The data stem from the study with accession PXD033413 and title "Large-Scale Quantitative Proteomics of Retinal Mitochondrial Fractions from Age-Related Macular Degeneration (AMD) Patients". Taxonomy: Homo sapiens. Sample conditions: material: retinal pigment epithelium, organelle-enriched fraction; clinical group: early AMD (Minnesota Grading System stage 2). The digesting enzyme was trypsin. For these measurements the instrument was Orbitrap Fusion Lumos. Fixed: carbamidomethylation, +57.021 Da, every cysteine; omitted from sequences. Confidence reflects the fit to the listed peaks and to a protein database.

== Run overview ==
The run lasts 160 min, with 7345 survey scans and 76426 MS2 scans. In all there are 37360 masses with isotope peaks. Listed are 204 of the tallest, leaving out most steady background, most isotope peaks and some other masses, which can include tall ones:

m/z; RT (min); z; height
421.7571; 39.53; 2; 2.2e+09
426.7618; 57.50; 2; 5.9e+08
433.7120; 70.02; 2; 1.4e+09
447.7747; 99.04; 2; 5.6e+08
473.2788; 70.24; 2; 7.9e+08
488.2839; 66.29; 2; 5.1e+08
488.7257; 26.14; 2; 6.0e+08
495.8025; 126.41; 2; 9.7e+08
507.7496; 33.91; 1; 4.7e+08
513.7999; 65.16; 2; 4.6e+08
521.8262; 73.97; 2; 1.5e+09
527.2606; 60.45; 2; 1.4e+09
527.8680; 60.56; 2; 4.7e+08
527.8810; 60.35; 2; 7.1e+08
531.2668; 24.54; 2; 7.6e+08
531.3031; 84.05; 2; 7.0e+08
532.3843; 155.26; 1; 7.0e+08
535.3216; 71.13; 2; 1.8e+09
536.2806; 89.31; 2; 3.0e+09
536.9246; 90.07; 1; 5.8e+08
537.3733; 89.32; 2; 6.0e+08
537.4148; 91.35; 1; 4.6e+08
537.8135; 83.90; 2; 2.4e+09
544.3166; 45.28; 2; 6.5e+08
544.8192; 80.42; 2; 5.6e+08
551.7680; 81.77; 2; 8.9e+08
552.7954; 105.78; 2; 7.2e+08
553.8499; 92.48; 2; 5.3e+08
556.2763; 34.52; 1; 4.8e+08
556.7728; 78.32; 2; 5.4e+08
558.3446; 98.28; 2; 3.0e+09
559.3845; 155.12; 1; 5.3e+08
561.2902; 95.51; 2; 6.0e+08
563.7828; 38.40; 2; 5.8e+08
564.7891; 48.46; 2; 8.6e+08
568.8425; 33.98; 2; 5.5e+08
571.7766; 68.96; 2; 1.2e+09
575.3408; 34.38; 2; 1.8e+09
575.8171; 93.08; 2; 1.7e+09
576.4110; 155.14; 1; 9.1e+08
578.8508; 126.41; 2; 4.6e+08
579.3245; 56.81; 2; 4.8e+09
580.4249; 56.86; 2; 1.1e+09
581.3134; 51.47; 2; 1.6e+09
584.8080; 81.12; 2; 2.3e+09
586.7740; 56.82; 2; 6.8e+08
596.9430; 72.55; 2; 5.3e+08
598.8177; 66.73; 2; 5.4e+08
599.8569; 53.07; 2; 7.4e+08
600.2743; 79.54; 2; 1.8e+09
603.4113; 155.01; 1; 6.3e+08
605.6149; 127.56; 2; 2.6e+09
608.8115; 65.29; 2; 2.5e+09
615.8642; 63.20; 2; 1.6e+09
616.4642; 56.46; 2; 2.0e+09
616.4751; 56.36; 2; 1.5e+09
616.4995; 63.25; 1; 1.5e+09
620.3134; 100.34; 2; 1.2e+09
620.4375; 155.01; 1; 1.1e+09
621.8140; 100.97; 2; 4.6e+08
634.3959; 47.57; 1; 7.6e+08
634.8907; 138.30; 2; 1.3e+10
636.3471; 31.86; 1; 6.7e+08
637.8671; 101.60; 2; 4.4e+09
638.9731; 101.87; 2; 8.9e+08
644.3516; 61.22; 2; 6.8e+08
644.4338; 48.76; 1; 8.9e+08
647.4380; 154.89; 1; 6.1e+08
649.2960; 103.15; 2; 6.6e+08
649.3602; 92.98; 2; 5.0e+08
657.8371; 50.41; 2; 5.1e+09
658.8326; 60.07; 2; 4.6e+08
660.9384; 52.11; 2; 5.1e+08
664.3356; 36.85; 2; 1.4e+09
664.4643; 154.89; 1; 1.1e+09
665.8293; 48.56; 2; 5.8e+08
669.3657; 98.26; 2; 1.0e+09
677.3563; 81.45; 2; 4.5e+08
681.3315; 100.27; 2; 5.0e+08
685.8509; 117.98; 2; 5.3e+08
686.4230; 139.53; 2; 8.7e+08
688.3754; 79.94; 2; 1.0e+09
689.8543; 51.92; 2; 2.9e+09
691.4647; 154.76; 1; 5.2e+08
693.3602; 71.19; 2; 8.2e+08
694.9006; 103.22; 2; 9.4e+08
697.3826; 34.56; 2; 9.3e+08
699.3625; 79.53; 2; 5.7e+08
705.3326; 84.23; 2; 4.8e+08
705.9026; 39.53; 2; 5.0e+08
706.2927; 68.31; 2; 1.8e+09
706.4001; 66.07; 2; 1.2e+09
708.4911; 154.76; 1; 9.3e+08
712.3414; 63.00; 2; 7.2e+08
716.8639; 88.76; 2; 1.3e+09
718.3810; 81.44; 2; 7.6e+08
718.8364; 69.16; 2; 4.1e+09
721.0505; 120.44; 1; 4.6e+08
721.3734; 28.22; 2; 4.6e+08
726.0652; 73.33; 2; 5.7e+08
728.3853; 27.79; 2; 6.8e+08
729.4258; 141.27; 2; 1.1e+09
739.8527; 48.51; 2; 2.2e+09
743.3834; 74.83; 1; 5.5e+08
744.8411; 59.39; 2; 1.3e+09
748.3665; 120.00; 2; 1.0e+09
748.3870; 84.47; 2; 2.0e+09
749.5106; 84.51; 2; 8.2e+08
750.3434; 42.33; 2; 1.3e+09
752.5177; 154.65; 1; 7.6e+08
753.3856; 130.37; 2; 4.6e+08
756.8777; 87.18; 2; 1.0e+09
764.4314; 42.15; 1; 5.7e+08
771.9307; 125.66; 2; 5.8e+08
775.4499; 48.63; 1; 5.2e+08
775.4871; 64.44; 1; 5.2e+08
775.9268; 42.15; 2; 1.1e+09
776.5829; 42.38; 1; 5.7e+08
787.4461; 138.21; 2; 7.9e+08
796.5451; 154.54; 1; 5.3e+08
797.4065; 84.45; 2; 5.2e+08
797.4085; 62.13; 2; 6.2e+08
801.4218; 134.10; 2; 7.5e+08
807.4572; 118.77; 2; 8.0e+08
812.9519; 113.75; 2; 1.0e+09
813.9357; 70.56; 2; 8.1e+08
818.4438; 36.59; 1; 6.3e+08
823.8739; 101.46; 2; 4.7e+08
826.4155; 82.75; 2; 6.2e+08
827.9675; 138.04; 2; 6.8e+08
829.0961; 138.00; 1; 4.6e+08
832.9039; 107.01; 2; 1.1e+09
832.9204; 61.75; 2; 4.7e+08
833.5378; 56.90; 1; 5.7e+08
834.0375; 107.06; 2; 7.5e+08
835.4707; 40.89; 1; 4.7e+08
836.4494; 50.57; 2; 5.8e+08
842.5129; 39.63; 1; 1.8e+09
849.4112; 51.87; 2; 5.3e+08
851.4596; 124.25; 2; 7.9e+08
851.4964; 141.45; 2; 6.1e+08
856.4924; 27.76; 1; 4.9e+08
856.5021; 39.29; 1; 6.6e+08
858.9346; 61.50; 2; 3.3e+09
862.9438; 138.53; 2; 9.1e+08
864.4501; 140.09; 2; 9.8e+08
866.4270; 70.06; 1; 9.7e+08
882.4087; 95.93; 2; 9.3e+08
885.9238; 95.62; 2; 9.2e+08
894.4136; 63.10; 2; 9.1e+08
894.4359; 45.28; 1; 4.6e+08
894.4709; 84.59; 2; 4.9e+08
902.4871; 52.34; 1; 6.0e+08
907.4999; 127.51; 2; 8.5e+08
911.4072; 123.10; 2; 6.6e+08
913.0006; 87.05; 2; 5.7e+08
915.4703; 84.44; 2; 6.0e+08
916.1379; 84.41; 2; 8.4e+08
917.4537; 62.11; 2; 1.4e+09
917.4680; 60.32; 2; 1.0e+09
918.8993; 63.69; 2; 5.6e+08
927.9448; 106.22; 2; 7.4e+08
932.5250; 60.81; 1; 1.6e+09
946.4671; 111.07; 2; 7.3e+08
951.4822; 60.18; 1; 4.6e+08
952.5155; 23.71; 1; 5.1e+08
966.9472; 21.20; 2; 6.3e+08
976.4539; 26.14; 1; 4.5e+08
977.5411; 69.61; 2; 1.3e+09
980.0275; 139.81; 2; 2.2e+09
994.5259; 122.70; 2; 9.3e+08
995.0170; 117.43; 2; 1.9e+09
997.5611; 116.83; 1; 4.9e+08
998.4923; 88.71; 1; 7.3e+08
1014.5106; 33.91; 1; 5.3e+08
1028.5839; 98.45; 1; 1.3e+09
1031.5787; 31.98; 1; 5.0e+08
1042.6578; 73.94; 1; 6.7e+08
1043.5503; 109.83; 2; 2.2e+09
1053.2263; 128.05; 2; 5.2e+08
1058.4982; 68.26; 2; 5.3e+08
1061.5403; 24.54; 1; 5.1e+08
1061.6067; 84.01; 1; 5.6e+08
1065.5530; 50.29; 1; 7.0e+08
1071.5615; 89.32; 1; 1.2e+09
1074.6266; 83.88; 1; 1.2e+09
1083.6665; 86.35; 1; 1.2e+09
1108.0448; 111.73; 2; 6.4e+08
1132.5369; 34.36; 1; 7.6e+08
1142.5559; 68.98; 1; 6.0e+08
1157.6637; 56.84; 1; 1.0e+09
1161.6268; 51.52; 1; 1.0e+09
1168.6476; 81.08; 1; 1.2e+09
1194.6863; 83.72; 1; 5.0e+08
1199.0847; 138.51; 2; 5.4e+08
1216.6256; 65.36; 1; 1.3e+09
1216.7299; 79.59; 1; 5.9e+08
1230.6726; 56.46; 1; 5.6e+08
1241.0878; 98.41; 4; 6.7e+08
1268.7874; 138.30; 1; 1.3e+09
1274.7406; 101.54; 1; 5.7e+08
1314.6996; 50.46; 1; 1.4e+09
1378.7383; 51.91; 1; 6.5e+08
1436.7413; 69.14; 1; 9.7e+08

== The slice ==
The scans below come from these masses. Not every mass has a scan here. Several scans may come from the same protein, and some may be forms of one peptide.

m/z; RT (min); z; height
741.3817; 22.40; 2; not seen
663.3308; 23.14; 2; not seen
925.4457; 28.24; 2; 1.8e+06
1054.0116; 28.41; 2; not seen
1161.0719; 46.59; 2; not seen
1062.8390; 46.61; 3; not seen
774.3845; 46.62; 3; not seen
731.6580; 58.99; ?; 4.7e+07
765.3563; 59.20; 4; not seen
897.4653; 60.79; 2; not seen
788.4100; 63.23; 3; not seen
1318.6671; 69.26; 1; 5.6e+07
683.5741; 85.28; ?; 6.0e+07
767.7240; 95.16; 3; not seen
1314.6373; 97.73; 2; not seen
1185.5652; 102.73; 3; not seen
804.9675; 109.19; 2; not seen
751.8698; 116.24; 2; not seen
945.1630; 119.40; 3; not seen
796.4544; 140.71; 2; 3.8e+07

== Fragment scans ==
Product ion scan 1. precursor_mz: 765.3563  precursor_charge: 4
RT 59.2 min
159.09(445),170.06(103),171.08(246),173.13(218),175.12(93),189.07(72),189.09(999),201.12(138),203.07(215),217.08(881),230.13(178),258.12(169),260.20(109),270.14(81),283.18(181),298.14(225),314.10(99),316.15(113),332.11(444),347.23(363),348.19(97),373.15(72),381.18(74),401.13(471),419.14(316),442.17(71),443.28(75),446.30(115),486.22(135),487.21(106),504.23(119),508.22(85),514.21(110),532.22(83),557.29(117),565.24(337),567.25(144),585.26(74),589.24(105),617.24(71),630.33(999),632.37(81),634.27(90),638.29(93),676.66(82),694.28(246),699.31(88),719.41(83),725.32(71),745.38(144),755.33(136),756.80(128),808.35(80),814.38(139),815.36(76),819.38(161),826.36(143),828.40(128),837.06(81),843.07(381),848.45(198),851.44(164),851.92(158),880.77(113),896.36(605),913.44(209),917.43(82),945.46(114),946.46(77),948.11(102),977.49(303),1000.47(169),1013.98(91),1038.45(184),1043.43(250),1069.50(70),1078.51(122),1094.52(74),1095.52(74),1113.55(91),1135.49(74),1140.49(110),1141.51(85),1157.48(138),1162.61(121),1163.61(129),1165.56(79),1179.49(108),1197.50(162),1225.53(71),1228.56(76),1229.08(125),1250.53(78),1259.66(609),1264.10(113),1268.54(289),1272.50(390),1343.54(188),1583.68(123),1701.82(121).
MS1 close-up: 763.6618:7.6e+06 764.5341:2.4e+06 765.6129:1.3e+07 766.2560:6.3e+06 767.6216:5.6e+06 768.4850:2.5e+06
Matched peaks:
- 260.20: y2
- 347.23: y3
- 446.30: y4
- 632.37: y5
- 719.41: y6
- 848.45: y7
- 977.49: y8
- 1162.61: y10
- 1259.66: y11
- 630.33: y11^2
- 745.38: y13^2
- 1701.82: y15
- 945.46: y17^2
- 1013.98: y18^2
- 1078.51: y19^2
- 819.38: y23^3
- 1264.10: y24^2
- 843.07: y24^3
- 880.77: y25^3
- 948.11: y27^3
- 217.08: b2
- 332.11: b3
- 419.14: b4
- 532.22: b5
- 585.26: b12^2
- 1069.50: y19-H2O^2
- 314.10: b3-H2O
- 401.13: b4-H2O
- 514.21: b5-H2O
- 189.09: a2
- 173.13: int. SI-CO
- 201.12: int. SI
- 203.07: int. DS
- 283.18: int. PGK
- 298.14: int. DSI-H2O
- 316.15: int. DSI
- 159.09: immonium W
- 1163.61: y10 isotope
Suggested sequence: SEDSIAGSGVEHSTPDTEPGKEESWVSIK
Estimated confidence: very strong, 99%
Alternative assignments: none found
From: A-kinase anchor protein 12 (AKAP12, Q02952)
Probable second peptide in the scan: WADNFMAEGCGGSK/2 at m/z 765.31, with b2 258.12, y4 348.19, y5 508.22, y6 565.24, y7 694.28, y9 896.36, y10 1043.43, y12 1272.50, y13 1343.54

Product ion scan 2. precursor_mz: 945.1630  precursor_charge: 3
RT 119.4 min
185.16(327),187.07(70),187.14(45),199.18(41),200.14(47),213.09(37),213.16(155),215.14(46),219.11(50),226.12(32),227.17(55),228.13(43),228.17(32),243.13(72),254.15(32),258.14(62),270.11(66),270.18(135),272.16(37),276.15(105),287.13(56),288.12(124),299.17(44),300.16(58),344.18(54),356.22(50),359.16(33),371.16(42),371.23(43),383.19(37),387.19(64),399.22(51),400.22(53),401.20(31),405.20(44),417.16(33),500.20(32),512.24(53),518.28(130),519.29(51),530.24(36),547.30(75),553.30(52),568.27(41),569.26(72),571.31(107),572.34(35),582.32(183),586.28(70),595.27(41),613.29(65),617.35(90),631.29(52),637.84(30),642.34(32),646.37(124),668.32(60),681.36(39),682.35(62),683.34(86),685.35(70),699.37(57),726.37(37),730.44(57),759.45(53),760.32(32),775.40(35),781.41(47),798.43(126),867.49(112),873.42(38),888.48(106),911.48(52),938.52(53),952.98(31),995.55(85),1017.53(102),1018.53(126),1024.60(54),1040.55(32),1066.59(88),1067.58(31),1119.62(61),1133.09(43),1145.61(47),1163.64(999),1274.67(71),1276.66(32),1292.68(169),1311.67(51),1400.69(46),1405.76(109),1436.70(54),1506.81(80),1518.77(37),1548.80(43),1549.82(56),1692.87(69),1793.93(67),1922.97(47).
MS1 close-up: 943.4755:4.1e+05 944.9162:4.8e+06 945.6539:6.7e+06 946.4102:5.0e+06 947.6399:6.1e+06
Matched peaks:
- 276.15: y2
- 405.20: y3
- 518.28: y4
- 617.35: y5
- 730.44: y6
- 867.49: y7
- 938.52: y8
- 995.55: y9
- 1066.59: y10
- 1163.64: y11
- 582.32: y11^2
- 1292.68: y12
- 1405.76: y13
- 1506.81: y14
- 1692.87: y16
- 1793.93: y17
- 1922.97: y18
- 1018.53: y19^2
- 213.16: b2
- 270.18: b3
- 399.22: b4
- 571.31: b6
- 685.35: b7
- 798.43: b8
- 1040.55: b10
- 258.14: y2-H2O
- 387.19: y3-H2O
- 1274.67: y12-H2O
- 637.84: y12-H2O^2
- 952.98: y18-H2O^2
- 553.30: b6-H2O
- 668.32: b7-NH3
- 781.41: b8-NH3
- 185.16: a2
- 371.23: a4
- 187.07: int. GE
- 187.14: int. TL-CO
- 199.18: int. IL-CO
- 200.14: int. NI-CO
- 215.14: int. TL
- 226.12: int. PAG
- 227.17: int. IL
- 228.13: int. NI
- 243.13: int. LE
- 270.11: int. GET-H2O
- 287.13: int. TAN
- 288.12: int. GET
- 299.17: int. ANI
- 300.16: int. LGE
- 344.18: int. LET
- 356.22: int. ILE
- 359.16: int. GETA
- 400.22: int. TANI
- 401.20: int. LGET
- 417.16: int. ETGE
- 547.30: int. PAGAHL
Suggested sequence: VLGETANILETGETLEPAGAHLVLEEK
Estimated confidence: very strong, 99%
Alternative assignments: none found
From: A-kinase anchor protein 12 (AKAP12, Q02952)

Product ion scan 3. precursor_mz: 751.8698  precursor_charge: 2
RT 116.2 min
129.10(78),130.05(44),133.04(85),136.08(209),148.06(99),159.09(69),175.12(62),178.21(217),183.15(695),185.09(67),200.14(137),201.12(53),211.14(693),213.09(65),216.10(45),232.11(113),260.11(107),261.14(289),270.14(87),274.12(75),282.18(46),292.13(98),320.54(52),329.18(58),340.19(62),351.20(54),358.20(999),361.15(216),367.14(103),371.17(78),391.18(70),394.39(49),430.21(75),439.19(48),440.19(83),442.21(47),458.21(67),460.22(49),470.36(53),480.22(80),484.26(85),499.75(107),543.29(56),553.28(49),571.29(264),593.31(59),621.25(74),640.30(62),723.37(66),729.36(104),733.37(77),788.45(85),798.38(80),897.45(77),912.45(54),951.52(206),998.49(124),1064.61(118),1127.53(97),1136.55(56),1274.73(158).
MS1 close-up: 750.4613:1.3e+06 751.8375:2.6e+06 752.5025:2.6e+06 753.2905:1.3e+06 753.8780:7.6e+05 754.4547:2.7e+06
Matched peaks:
- 148.06: y1
- 261.14: y2
- 358.20: y3
- 185.09: b2
- 458.21: b4
- 571.29: b5
- 729.36: b7
- 130.05: y1-H2O
- 340.19: y3-H2O
- 440.19: b4-H2O
- 553.28: b5-H2O
- 640.30: b6-H2O
- 798.38: b8-H2O
- 897.45: b9-H2O
- 998.49: b10-H2O
- 1127.53: b11-H2O
- 430.21: a4
- 543.29: a5
- 371.17: int. PSW
- 484.26: int. PSWI
- 159.09: immonium W
Suggested sequence: SPSWISASVTEPLE
Estimated confidence: very strong, 99%
Alternative assignments: none found
From: A-kinase anchor protein 12 (AKAP12, Q02952)

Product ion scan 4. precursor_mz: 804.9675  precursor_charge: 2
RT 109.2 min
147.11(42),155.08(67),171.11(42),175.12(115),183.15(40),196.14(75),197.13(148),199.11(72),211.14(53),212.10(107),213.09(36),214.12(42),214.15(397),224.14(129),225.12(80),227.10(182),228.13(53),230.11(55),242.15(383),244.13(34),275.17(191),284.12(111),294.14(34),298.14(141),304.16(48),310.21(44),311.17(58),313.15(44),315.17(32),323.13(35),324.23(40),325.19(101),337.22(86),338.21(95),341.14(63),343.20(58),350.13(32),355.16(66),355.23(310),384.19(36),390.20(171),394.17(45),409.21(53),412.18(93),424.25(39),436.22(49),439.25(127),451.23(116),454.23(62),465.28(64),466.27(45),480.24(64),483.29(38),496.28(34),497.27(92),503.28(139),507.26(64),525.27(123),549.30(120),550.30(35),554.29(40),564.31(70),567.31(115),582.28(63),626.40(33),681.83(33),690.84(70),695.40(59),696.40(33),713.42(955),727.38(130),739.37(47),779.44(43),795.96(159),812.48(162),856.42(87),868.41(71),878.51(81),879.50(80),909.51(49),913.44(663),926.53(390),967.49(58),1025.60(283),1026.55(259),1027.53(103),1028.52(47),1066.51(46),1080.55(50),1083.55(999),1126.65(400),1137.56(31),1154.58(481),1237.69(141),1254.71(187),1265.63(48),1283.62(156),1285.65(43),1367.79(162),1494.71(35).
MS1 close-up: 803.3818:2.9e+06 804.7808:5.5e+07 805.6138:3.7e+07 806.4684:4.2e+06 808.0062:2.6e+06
Matched peaks:
- 147.11: y1
- 275.17: y3
- 390.20: y4
- 503.28: y5
- 713.42: y7
- 812.48: y8
- 926.53: y9
- 1025.60: y10
- 1126.65: y11
- 1254.71: y12
- 1367.79: y13
- 242.15: b2
- 355.23: b3
- 483.29: b4
- 695.40: y7-H2O
- 696.40: y7-NH3
- 909.51: y9-NH3
- 1237.69: y12-NH3
- 224.14: b2-H2O
- 225.12: b2-NH3
- 337.22: b3-H2O
- 338.21: b3-NH3
- 465.28: b4-H2O
- 466.27: b4-NH3
- 567.31: b5-NH3
- 779.44: b7-H2O
- 878.51: b8-H2O
- 879.50: b8-NH3
- 214.15: a2
- 795.96: parent-H2O^2
- 183.15: int. PI-CO
- 197.13: int. VP
- 211.14: int. PI
- 212.10: int. QT-H2O
- 214.12: int. VN
- 230.11: int. QT
- 310.21: int. VPI
- 311.17: int. NVP
- 315.17: int. TVN
- 324.23: int. PII
- 343.20: int. LQT
- 424.25: int. NVPI
- 439.25: int. PIID
- 496.28: int. PIIDG
Suggested sequence: QLLQTVNVPIIDGAK
Estimated confidence: very strong, 99%
Alternative assignments: none found
From: A-kinase anchor protein 12 (AKAP12, Q02952)
Probable second peptide in the scan: LGGPEAGLGEYLFER/2 at m/z 804.41, with b2 171.11, y1 175.12, b3 228.13, y2 304.16, b4 325.19, y3 451.23, b5 454.23, b6 525.27, b7 582.28, y5 727.38, y6 856.42, y7 913.44, y9 1083.55, y10 1154.58, y11 1283.62, y14 1494.71

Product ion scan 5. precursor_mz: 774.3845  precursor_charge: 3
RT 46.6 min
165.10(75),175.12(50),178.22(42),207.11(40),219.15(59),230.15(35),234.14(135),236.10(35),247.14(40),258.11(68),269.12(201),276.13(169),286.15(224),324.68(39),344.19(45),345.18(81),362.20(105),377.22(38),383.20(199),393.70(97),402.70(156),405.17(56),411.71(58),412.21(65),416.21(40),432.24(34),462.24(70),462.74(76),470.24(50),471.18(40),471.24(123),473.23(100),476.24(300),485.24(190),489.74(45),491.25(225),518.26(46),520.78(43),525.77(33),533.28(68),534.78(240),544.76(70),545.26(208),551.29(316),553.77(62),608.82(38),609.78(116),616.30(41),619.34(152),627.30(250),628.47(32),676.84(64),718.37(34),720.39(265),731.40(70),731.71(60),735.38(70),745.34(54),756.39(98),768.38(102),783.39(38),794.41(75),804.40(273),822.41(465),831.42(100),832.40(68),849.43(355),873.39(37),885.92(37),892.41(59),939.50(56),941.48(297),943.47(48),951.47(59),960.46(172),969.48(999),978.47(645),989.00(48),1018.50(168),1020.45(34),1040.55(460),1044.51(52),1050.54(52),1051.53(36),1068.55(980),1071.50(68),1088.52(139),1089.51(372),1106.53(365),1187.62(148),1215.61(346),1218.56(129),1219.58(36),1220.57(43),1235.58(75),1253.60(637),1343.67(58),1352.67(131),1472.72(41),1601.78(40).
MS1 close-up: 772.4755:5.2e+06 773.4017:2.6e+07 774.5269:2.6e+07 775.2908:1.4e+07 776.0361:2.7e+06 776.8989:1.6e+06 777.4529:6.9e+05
Matched peaks:
- 234.14: y2
- 362.20: y3
- 491.25: y4
- 619.34: y5
- 720.39: y6
- 849.43: y7
- 978.47: y8
- 489.74: y8^2
- 1106.53: y9
- 553.77: y9^2
- 1253.60: y10
- 627.30: y10^2
- 1352.67: y11
- 676.84: y11^2
- 1018.50: y18^2
- 286.15: b2
- 383.20: b3
- 551.29: b5
- 324.68: b6^2
- 735.38: b7
- 822.41: b8
- 411.71: b8^2
- 969.48: b9
- 485.24: b9^2
- 1068.55: b10
- 534.78: b10^2
- 1215.61: b11
- 1343.67: b12
- 1472.72: b13
- 1044.51: b18^2
- 344.19: y3-H2O
- 345.18: y3-NH3
- 473.23: y4-H2O
- 831.42: y7-H2O
- 832.40: y7-NH3
- 416.21: y7-H2O^2
- 960.46: y8-H2O
- 1088.52: y9-H2O
- 1089.51: y9-NH3
- 544.76: y9-H2O^2
- 545.26: y9-NH3^2
- 1235.58: y10-H2O
- 269.12: b2-NH3
- 462.24: b4-H2O
- 533.28: b5-H2O
- 804.40: b8-H2O
- 402.70: b8-H2O^2
- 951.47: b9-H2O
- 476.24: b9-H2O^2
- 1050.54: b10-H2O
- 525.77: b10-H2O^2
- 794.41: a8
- 941.48: a9
- 1040.55: a10
- 1187.62: a11
- 768.38: parent-H2O^3
- 219.15: int. FV-CO
- 230.15: int. TK
- 247.14: int. FV
- 258.11: int. QE
- 276.13: int. FQ
- 405.17: int. FQE
- 518.26: int. PSSFV
Suggested sequence: ERPPAPSSFVFQEETKEQSK
Estimated confidence: very strong, 99%
Alternative assignments: none found
From: A-kinase anchor protein 12 (AKAP12, Q02952)

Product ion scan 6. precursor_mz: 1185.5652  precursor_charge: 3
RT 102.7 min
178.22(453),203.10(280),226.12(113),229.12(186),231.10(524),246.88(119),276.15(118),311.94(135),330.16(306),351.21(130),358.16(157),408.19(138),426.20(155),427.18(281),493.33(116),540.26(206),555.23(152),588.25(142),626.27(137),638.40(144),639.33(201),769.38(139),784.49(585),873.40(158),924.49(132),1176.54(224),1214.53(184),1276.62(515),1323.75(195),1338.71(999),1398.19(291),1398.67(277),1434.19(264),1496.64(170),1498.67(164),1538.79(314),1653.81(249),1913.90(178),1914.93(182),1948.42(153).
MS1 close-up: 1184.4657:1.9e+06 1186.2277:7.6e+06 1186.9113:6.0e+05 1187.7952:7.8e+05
Matched peaks:
- 784.49: y7
- 1338.71: y12
- 1538.79: y14
- 1653.81: y15
- 1913.90: y17
- 1276.62: y23^2
- 1398.19: y26^2
- 231.10: b2
- 330.16: b3
- 588.25: b5
- 203.10: a2
- 226.12: int. PQ
- 229.12: int. EV
- 358.16: int. EVE
- 426.20: int. AEPQ
- 540.26: int. PAEEL
- 555.23: int. PQEAE
- 639.33: int. PAEELV
Suggested sequence: TEVEETAGSVPAEELVEMDAEPQEAEPAKELVK
Estimated confidence: strong, 90%
Alternative assignments: none found
From: A-kinase anchor protein 12 (AKAP12, Q02952)

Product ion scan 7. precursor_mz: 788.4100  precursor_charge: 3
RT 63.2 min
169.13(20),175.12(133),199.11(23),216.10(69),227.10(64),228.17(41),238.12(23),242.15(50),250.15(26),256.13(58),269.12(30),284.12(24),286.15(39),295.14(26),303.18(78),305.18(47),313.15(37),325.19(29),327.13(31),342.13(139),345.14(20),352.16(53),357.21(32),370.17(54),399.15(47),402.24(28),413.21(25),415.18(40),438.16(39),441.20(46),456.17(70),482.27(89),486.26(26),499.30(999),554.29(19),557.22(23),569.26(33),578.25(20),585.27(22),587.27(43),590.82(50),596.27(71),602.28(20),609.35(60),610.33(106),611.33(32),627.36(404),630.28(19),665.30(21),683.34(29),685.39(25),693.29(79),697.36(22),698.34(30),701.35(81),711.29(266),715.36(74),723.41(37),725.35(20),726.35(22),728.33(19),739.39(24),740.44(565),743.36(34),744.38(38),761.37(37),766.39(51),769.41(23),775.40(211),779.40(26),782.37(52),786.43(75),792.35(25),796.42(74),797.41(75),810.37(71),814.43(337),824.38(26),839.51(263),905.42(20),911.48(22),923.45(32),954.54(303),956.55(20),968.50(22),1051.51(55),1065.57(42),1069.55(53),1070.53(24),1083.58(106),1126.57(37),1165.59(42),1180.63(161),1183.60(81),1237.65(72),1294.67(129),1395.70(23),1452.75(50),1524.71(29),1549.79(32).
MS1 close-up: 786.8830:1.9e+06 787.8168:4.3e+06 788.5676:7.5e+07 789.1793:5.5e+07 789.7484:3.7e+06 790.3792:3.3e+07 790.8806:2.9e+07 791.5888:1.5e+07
Matched peaks:
- 175.12: y1
- 303.18: y2
- 402.24: y3
- 499.30: y4
- 250.15: y4^2
- 627.36: y5
- 740.44: y6
- 839.51: y7
- 954.54: y8
- 1083.58: y9
- 1180.63: y10
- 590.82: y10^2
- 1237.65: y11
- 1294.67: y12
- 1452.75: y14
- 1549.79: y15
- 775.40: y15^2
- 228.17: b2
- 357.21: b3
- 486.26: b4
- 701.35: b6
- 814.43: b7
- 911.48: b8
- 968.50: b9
- 1069.55: b10
- 1126.57: b11
- 1183.60: b12
- 1524.71: b15
- 286.15: y2-NH3
- 482.27: y4-NH3
- 610.33: y5-NH3
- 723.41: y6-NH3
- 1065.57: y9-H2O
- 766.39: y15-H2O^2
- 683.34: b6-H2O
- 796.42: b7-H2O
- 797.41: b7-NH3
- 1165.59: b12-H2O
- 786.43: a7
- 199.11: int. PE-CO
- 216.10: int. SQ
- 227.10: int. PE
- 238.12: int. PGT-H2O
- 242.15: int. QL
- 256.13: int. PGT
- 284.12: int. GPE
- 313.15: int. PGTG
- 325.19: int. QPV
- 327.13: int. ESQ-H2O
- 342.13: int. PED
- 345.14: int. ESQ
- 370.17: int. PGTGG
- 399.15: int. GPED
- 554.29: int. PEDVL
Suggested sequence: VKEESQLPGTGGPEDVLQPVQR
Estimated confidence: very strong, 99%
Alternative assignments: none found
From: A-kinase anchor protein 12 (AKAP12, Q02952)

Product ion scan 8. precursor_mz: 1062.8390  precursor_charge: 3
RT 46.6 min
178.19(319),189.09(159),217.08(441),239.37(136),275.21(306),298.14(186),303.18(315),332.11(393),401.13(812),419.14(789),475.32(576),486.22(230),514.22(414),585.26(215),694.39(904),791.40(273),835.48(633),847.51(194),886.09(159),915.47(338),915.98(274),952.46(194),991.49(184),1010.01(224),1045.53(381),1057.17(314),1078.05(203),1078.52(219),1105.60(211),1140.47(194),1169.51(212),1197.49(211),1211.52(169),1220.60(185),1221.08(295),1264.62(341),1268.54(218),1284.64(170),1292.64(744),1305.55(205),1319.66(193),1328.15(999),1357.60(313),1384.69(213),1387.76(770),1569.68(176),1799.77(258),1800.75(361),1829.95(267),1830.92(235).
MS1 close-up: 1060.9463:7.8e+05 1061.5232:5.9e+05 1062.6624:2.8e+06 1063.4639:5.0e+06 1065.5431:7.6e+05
Relative to scan 1, the neutral mass is about 128.10 Da heavier. The peaks in common include scan 1's b2, b3, b4 and b12^2. Shifted by that mass, divided by the ion's charge: scan 1's y3 to 475.32 (y4 here), y6 to 847.51 (y7 here), y8 to 1105.60 (y9 here), y11 to 1387.76 (y12 here), y11^2 to 694.39 (y12^2 here).
Matched peaks:
- 275.21: y2
- 475.32: y4
- 847.51: y7
- 1105.60: y9
- 1387.76: y12
- 694.39: y12^2
- 1829.95: y16
- 915.47: y16^2
- 1078.05: y19^2
- 1220.60: y22^2
- 1292.64: y24^2
- 1328.15: y25^2
- 1384.69: y26^2
- 217.08: b2
- 332.11: b3
- 419.14: b4
- 1169.51: b12
- 585.26: b12^2
- 1357.60: b14
- 1569.68: b16
- 1799.77: b18
- 1319.66: y25-NH3^2
- 401.13: b4-H2O
- 514.22: b5-H2O
- 189.09: a2
- 1057.17: parent-NH3^3
Suggested sequence: SEDSIAGSGVEHSTPDTEPGKEESWVSIKK
Estimated confidence: very strong, 99%
Alternative assignments: none found
From: A-kinase anchor protein 12 (AKAP12, Q02952)

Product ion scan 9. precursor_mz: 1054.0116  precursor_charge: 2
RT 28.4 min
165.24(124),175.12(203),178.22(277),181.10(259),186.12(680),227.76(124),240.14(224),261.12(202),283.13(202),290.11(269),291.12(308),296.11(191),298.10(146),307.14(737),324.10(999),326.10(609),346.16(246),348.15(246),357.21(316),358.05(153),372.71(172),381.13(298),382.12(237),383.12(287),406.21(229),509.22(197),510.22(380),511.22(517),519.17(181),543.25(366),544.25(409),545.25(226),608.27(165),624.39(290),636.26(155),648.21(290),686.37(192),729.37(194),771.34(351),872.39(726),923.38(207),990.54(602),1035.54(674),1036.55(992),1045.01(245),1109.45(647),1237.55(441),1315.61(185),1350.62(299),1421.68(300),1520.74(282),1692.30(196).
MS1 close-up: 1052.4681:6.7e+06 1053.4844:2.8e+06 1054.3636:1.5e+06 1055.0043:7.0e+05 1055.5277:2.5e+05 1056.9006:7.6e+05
Matched peaks:
- 307.14: y2
- 636.26: y5
- 923.38: y8
- 1109.45: y10
- 1237.55: y11
- 1350.62: y12
- 1421.68: y13
- 1520.74: y14
- 357.21: b3
- 686.37: b6
- 290.11: y2-NH3
- 240.14: b2-H2O
- 1045.01: parent-H2O^2
Suggested sequence: EKVTEVALKGEGTEEAECK
Estimated confidence: very strong, 99%
Alternative assignments: none found
From: A-kinase anchor protein 12 (AKAP12, Q02952)

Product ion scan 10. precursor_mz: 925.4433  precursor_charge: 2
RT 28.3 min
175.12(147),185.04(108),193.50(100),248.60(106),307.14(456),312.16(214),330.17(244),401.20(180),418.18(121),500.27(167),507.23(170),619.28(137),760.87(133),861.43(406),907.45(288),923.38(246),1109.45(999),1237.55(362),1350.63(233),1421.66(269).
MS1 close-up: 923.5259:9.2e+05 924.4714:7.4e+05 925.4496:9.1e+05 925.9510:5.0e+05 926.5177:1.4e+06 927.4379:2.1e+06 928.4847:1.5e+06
Compared with scan 9, the neutral mass is about 257.14 Da lighter. Shared peaks include scan 9's y2, y8, y10, y11, y12 and y13.
Matched peaks:
- 307.14: y2
- 507.23: y4
- 923.38: y8
- 1109.45: y10
- 1237.55: y11
- 619.28: y11^2
- 1350.63: y12
- 1421.66: y13
- 760.87: y14^2
- 330.17: b3
- 500.27: b5
- 418.18: y3-H2O
- 312.16: b3-H2O
- 401.20: int. TEVA
Suggested sequence: VTEVALKGEGTEEAECK
Estimated confidence: very strong, 99%
Alternative assignments: none found
From: A-kinase anchor protein 12 (AKAP12, Q02952)

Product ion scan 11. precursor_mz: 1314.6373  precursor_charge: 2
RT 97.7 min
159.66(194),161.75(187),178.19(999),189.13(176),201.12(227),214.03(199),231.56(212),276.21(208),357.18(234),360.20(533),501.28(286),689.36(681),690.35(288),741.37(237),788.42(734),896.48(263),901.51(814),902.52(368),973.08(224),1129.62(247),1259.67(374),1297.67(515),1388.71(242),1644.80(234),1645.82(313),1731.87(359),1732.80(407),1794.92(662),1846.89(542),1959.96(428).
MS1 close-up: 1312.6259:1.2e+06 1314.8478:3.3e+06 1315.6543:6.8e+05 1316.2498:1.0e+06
Matched peaks:
- 360.20: y3
- 689.36: y6
- 788.42: y7
- 901.51: y8
- 1129.62: y10
- 1644.80: y14
- 1731.87: y15
- 1846.89: y16
- 1959.96: y17
- 201.12: int. VT
Suggested sequence: GALNGQGALN(deam)SQEEEEVIVTEVGQR
Estimated confidence: weak, 40%
Alternative assignments: GALNGQGALNSQ(deam)EEEEVIVTEVGQR (very weak, 30%); GALN(deam)GQGALNSQEEEEVIVTEVGQR (very weak, 10%); another sequence or form (very weak, 20%)
The doubt is over which residue is modified.
From: A-kinase anchor protein 12 (AKAP12, Q02952), if the peptide is right

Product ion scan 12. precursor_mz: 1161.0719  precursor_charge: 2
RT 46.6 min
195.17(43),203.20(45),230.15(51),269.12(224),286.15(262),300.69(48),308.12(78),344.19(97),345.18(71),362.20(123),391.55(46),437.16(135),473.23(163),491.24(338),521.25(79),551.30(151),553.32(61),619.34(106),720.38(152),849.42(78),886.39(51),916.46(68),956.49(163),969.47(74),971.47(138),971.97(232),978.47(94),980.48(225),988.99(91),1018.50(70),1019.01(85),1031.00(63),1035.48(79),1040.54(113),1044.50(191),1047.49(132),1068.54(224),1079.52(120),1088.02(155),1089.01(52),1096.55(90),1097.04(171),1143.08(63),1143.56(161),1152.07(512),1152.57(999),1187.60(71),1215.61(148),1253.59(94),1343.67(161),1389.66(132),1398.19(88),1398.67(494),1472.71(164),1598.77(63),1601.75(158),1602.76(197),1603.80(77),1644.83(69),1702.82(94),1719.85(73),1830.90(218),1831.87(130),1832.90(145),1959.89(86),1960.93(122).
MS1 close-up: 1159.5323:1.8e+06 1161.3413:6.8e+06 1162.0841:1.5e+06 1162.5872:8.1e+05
The same neutral mass as scan 5, at another charge and at about the same time. The peaks in common include that scan's y3, y4, y5, y6, y7, y8, y10 and y18^2.
Matched peaks:
- 362.20: y3
- 491.24: y4
- 619.34: y5
- 720.38: y6
- 849.42: y7
- 978.47: y8
- 1253.59: y10
- 1018.50: y18^2
- 1096.55: y19^2
- 286.15: b2
- 551.30: b5
- 969.47: b9
- 1068.54: b10
- 1215.61: b11
- 1343.67: b12
- 1472.71: b13
- 1601.75: b14
- 1702.82: b15
- 1830.90: b16
- 980.48: b17^2
- 1044.50: b18^2
- 1088.02: b19^2
- 344.19: y3-H2O
- 345.18: y3-NH3
- 473.23: y4-H2O
- 269.12: b2-NH3
- 971.47: b17-H2O^2
- 971.97: b17-NH3^2
- 1035.48: b18-H2O^2
- 1079.52: b19-NH3^2
- 1040.54: a10
- 1152.07: parent-H2O^2
- 1152.57: parent-NH3^2
- 230.15: int. TK
- 1602.76: b14 isotope
Suggested sequence: ERPPAPSSFVFQEETKEQSK
Estimated confidence: very strong, 99%
Alternative assignments: none found
From: A-kinase anchor protein 12 (AKAP12, Q02952)

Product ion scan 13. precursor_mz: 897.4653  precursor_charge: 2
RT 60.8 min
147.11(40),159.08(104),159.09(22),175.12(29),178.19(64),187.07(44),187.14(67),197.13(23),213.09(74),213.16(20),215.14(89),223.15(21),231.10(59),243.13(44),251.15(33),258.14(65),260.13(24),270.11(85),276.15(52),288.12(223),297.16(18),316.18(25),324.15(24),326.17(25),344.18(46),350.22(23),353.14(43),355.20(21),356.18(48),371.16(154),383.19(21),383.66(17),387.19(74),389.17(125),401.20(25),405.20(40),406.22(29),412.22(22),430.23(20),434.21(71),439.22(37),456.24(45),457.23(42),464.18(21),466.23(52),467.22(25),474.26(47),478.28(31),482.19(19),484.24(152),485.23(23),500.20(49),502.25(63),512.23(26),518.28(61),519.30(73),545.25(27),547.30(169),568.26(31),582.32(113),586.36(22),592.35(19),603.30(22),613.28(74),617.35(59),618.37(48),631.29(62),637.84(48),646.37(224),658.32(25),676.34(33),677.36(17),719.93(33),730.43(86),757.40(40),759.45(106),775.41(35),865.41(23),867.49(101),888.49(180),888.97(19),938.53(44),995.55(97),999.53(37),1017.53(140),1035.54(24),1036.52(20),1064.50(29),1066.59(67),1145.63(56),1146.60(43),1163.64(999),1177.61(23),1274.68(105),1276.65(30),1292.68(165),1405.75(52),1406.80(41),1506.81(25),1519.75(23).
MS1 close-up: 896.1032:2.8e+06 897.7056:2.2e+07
Against scan 2, this peptide measures about 1039.55 Da lighter. Recurring here: scan 2's y8, y9, y10, y11, y11^2, y12, y13 and y14.
Matched peaks:
- 147.11: y1
- 276.15: y2
- 405.20: y3
- 518.28: y4
- 617.35: y5
- 730.43: y6
- 867.49: y7
- 938.53: y8
- 995.55: y9
- 1066.59: y10
- 1163.64: y11
- 582.32: y11^2
- 1292.68: y12
- 1405.75: y13
- 1506.81: y14
- 159.08: b2
- 288.12: b3
- 389.17: b4
- 502.25: b5
- 631.29: b6
- 1064.50: b11
- 1276.65: b13
- 258.14: y2-H2O
- 387.19: y3-H2O
- 1145.63: y11-H2O
- 1146.60: y11-NH3
- 1274.68: y12-H2O
- 637.84: y12-H2O^2
- 270.11: b3-H2O
- 371.16: b4-H2O
- 484.24: b5-H2O
- 613.28: b6-H2O
- 260.13: a3
- 474.26: a5
- 603.30: a6
- 187.07: int. GE
- 187.14: int. TL-CO
- 197.13: int. TL-H2O
- 213.09: int. ET-H2O
- 213.16: int. LV
- 215.14: int. TL
- 223.15: int. HL-CO
- 231.10: int. ET
- 243.13: int. LE
- 251.15: int. HL
- 297.16: int. PAGA
- 326.17: int. ETL-H2O
- 344.18: int. ETL
- 401.20: int. GETL
- 434.21: int. PAGAH
- 547.30: int. PAGAHL
Suggested sequence: TGETLEPAGAHLVLEEK
Estimated confidence: very strong, 99%
Alternative assignments: none found
From: A-kinase anchor protein 12 (AKAP12, Q02952)

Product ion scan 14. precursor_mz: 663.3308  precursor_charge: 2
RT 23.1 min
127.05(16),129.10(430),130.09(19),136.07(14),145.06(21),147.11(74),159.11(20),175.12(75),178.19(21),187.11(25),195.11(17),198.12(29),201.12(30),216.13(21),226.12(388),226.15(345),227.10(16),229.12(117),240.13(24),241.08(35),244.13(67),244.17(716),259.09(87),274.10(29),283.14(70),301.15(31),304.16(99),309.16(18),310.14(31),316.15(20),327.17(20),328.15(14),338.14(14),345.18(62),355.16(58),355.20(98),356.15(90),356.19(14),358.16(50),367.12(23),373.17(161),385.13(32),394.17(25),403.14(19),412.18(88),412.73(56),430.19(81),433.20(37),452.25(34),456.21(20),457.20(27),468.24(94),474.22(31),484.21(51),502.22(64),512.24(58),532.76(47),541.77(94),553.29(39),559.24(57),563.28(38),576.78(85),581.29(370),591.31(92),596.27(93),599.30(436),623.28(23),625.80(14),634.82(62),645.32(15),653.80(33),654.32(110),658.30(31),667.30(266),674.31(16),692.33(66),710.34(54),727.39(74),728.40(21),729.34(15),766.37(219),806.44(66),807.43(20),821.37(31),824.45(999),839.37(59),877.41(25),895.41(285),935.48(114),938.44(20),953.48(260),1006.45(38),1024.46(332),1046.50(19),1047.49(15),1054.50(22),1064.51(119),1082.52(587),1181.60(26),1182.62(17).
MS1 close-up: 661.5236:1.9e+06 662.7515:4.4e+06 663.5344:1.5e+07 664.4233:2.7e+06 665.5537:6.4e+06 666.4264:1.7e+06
Matched peaks:
- 147.11: y1
- 244.17: y2
- 599.30: y5
- 727.39: y6
- 824.45: y7
- 412.73: y7^2
- 953.48: y8
- 541.77: y9^2
- 1181.60: y10
- 591.31: y10^2
- 634.82: y11^2
- 145.06: b2
- 244.13: b3
- 373.17: b4
- 502.22: b5
- 129.10: y1-H2O
- 130.09: y1-NH3
- 226.15: y2-H2O
- 355.20: y3-H2O
- 581.29: y5-H2O
- 806.44: y7-H2O
- 807.43: y7-NH3
- 935.48: y8-H2O
- 468.24: y8-H2O^2
- 532.76: y9-H2O^2
- 127.05: b2-H2O
- 226.12: b3-H2O
- 355.16: b4-H2O
- 484.21: b5-H2O
- 710.34: b7-NH3
- 216.13: a3
- 345.18: a4
- 474.22: a5
- 654.32: parent-H2O^2
- 159.11: int. SV-CO
- 187.11: int. SV
- 201.12: int. VE-CO
- 227.10: int. EP
- 229.12: int. VE
- 241.08: int. EE-H2O
- 259.09: int. EE
- 316.15: int. SVE
- 356.15: int. EEP
- 358.16: int. VEE
- 452.25: int. EPKP
Suggested sequence: GSVEEPKPEEPK
Estimated confidence: very strong, 99%
Alternative assignments: none found
From: A-kinase anchor protein 12 (AKAP12, Q02952)

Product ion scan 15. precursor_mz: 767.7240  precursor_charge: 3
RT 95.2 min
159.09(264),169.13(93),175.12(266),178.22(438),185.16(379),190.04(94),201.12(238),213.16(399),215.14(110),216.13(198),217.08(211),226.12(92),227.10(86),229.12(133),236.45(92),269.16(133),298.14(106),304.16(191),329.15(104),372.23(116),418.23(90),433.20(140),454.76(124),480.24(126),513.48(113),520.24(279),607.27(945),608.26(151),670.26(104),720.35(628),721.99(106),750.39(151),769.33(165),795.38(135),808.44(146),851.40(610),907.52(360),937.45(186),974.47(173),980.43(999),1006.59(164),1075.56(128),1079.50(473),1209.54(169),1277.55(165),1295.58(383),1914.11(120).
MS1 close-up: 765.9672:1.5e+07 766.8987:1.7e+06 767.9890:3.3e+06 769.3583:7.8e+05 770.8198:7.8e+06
Matched peaks:
- 175.12: y1
- 304.16: y2
- 433.20: y3
- 520.24: y4
- 607.27: y5
- 720.35: y6
- 851.40: y7
- 980.43: y8
- 1079.50: y9
- 1295.58: y11
- 937.45: y17^2
- 213.16: b2
- 907.52: b9
- 1006.59: b10
- 1277.55: y11-H2O
- 185.16: a2
- 201.12: int. LS
- 216.13: int. SK
- 217.08: int. SE
- 227.10: int. PE
- 229.12: int. EV
- 480.24: int. PPEGV
Suggested sequence: VLSKPPEGVVSEVEMLSSQ(deam)ER
Estimated confidence: very strong, 98%
Alternative assignments: none found
From: A-kinase anchor protein 12 (AKAP12, Q02952)

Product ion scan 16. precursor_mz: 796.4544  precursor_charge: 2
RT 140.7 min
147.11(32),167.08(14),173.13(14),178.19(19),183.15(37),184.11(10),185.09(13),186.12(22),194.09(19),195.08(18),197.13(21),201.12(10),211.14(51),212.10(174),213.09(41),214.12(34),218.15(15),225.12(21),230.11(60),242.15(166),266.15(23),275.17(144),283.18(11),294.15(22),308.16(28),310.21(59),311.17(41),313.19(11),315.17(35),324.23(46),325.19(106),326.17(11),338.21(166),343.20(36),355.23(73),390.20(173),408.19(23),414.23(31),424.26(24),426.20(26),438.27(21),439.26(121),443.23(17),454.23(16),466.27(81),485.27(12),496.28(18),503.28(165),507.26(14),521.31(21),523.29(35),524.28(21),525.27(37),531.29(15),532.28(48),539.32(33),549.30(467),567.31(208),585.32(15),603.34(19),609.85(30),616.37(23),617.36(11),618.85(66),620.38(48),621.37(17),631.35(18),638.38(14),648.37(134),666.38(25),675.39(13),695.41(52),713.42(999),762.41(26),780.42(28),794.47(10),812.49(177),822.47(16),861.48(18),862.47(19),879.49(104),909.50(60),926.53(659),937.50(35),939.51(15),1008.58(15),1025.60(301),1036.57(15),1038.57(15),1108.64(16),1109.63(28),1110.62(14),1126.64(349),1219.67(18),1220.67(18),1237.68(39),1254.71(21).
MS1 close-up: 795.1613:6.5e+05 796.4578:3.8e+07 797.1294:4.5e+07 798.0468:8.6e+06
Relative to scan 4, this peptide measures about 17.03 Da lighter. Shared peaks include that scan's y4, y5, y7, y8, y9, y10, y11 and y12. Moved by the same mass: scan 4's b2 to 225.12, b3 to 338.21, b4 to 466.27.
Matched peaks:
- 147.11: y1
- 218.15: y2
- 275.17: y3
- 390.20: y4
- 503.28: y5
- 616.37: y6
- 713.42: y7
- 812.49: y8
- 926.53: y9
- 1025.60: y10
- 1126.64: y11
- 1254.71: y12
- 225.12: b2
- 338.21: b3
- 466.27: b4
- 567.31: b5
- 666.38: b6
- 780.42: b7
- 879.49: b8
- 201.12: y2-NH3
- 485.27: y5-H2O
- 695.41: y7-H2O
- 794.47: y8-H2O
- 909.50: y9-NH3
- 1108.64: y11-H2O
- 1109.63: y11-NH3
- 1237.68: y12-NH3
- 618.85: y12-H2O^2
- 675.39: y13-H2O^2
- 549.30: b5-H2O
- 648.37: b6-H2O
- 762.41: b7-H2O
- 861.48: b8-H2O
- 862.47: b8-NH3
- 197.13: a2
- 310.21: a3
- 438.27: a4
- 539.32: a5
- 638.38: a6
- 183.15: int. PI-CO
- 186.12: int. VN-CO
- 211.14: int. PI
- 212.10: int. QT-H2O
- 214.12: int. VN
- 230.11: int. QT
- 242.15: int. LQ
- 311.17: int. NVP
- 313.19: int. VNV
- 315.17: int. TVN
- 324.23: int. PII
- 325.19: int. LQT-H2O
- 343.20: int. LQT
- 355.23: int. LLQ
- 414.23: int. TVNV
- 424.26: int. NVPI
- 439.26: int. PIID
- 443.23: int. QTVN
- 496.28: int. PIIDG
Suggested sequence: (pyro)-QLLQTVNVPIIDGAK
Estimated confidence: very strong, 99%
Alternative assignments: none found
From: A-kinase anchor protein 12 (AKAP12, Q02952)

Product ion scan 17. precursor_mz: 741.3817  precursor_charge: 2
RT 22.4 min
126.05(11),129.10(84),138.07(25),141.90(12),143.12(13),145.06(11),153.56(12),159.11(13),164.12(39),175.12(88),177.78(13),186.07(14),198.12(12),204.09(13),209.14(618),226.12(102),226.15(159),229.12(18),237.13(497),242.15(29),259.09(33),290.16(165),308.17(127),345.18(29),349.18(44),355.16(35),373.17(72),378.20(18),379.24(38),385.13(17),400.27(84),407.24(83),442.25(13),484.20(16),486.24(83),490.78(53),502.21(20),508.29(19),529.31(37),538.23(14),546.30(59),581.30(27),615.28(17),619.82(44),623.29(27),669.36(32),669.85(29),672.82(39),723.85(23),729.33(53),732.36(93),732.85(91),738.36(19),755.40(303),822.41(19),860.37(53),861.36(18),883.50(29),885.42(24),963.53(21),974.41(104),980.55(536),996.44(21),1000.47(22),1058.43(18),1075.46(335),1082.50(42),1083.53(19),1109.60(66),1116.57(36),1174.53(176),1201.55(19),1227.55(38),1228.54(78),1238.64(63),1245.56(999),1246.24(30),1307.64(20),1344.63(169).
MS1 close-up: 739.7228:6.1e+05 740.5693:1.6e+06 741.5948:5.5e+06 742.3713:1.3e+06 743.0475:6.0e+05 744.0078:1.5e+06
Relative to scan 14, the neutral mass is about 156.10 Da heavier. The peaks in common include scan 14's b2, b4 and b5. Moved by the same mass, divided by the ion's charge: that scan's y2 to 400.27 (y3 here), y5 to 755.40 (y6 here), y6 to 883.50 (y7 here), y7 to 980.55 (y8 here), y7^2 to 490.78 (y8^2 here).
Matched peaks:
- 175.12: y1
- 400.27: y3
- 529.31: y4
- 755.40: y6
- 378.20: y6^2
- 883.50: y7
- 442.25: y7^2
- 980.55: y8
- 490.78: y8^2
- 1109.60: y9
- 1238.64: y10
- 619.82: y10^2
- 669.36: y11^2
- 145.06: b2
- 373.17: b4
- 502.21: b5
- 1082.50: b10
- 1307.64: b12
- 963.53: y8-NH3
- 546.30: y9-H2O^2
- 226.12: b3-H2O
- 355.16: b4-H2O
- 484.20: b5-H2O
- 345.18: a4
- 581.30: int. PKPEE
Suggested sequence: GSVEEPKPEEPKR
Estimated confidence: very strong, 99%
Alternative assignments: none found
From: A-kinase anchor protein 12 (AKAP12, Q02952)

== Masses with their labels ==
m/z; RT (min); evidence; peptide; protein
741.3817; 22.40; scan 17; GSVEEPKPEEPKR; AKAP12
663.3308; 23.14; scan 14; GSVEEPKPEEPK; AKAP12
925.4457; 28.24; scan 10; VTEVALKGEGTEEAECK; AKAP12
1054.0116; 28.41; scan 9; EKVTEVALKGEGTEEAECK; AKAP12
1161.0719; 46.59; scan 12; ERPPAPSSFVFQEETKEQSK; AKAP12
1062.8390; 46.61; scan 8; SEDSIAGSGVEHSTPDTEPGKEESWVSIKK; AKAP12
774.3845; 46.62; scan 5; ERPPAPSSFVFQEETKEQSK; AKAP12
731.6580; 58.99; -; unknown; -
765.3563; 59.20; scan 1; SEDSIAGSGVEHSTPDTEPGKEESWVSIK; AKAP12
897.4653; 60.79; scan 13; TGETLEPAGAHLVLEEK; AKAP12
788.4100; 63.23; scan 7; VKEESQLPGTGGPEDVLQPVQR; AKAP12
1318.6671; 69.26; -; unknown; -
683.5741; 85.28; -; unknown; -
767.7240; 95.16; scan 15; VLSKPPEGVVSEVEMLSSQ(deam)ER; AKAP12
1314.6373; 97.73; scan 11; GALNGQGALN(deam)SQEEEEVIVTEVGQR (only a guess); AKAP12, if the peptide is right
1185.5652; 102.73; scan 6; TEVEETAGSVPAEELVEMDAEPQEAEPAKELVK; AKAP12
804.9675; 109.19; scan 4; QLLQTVNVPIIDGAK; AKAP12
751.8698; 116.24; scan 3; SPSWISASVTEPLE; AKAP12
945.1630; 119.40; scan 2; VLGETANILETGETLEPAGAHLVLEEK; AKAP12
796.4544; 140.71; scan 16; (pyro)-QLLQTVNVPIIDGAK; AKAP12

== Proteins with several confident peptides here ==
- Scans 1, 2, 3, 4, 5, 6, 7, 8, 9, 10, 12, 13, 14, 15, 16 and 17: 14 peptides of A-kinase anchor protein 12 (AKAP12, Q02952). These scans cover residues 433-465, 488-508, 659-671, 780-809, 910-923, 1050-1071, 1219-1238, 1297-1315, 1373-1387 and 1430-1456 of its 1782 residues. Scan 11 may belong here too.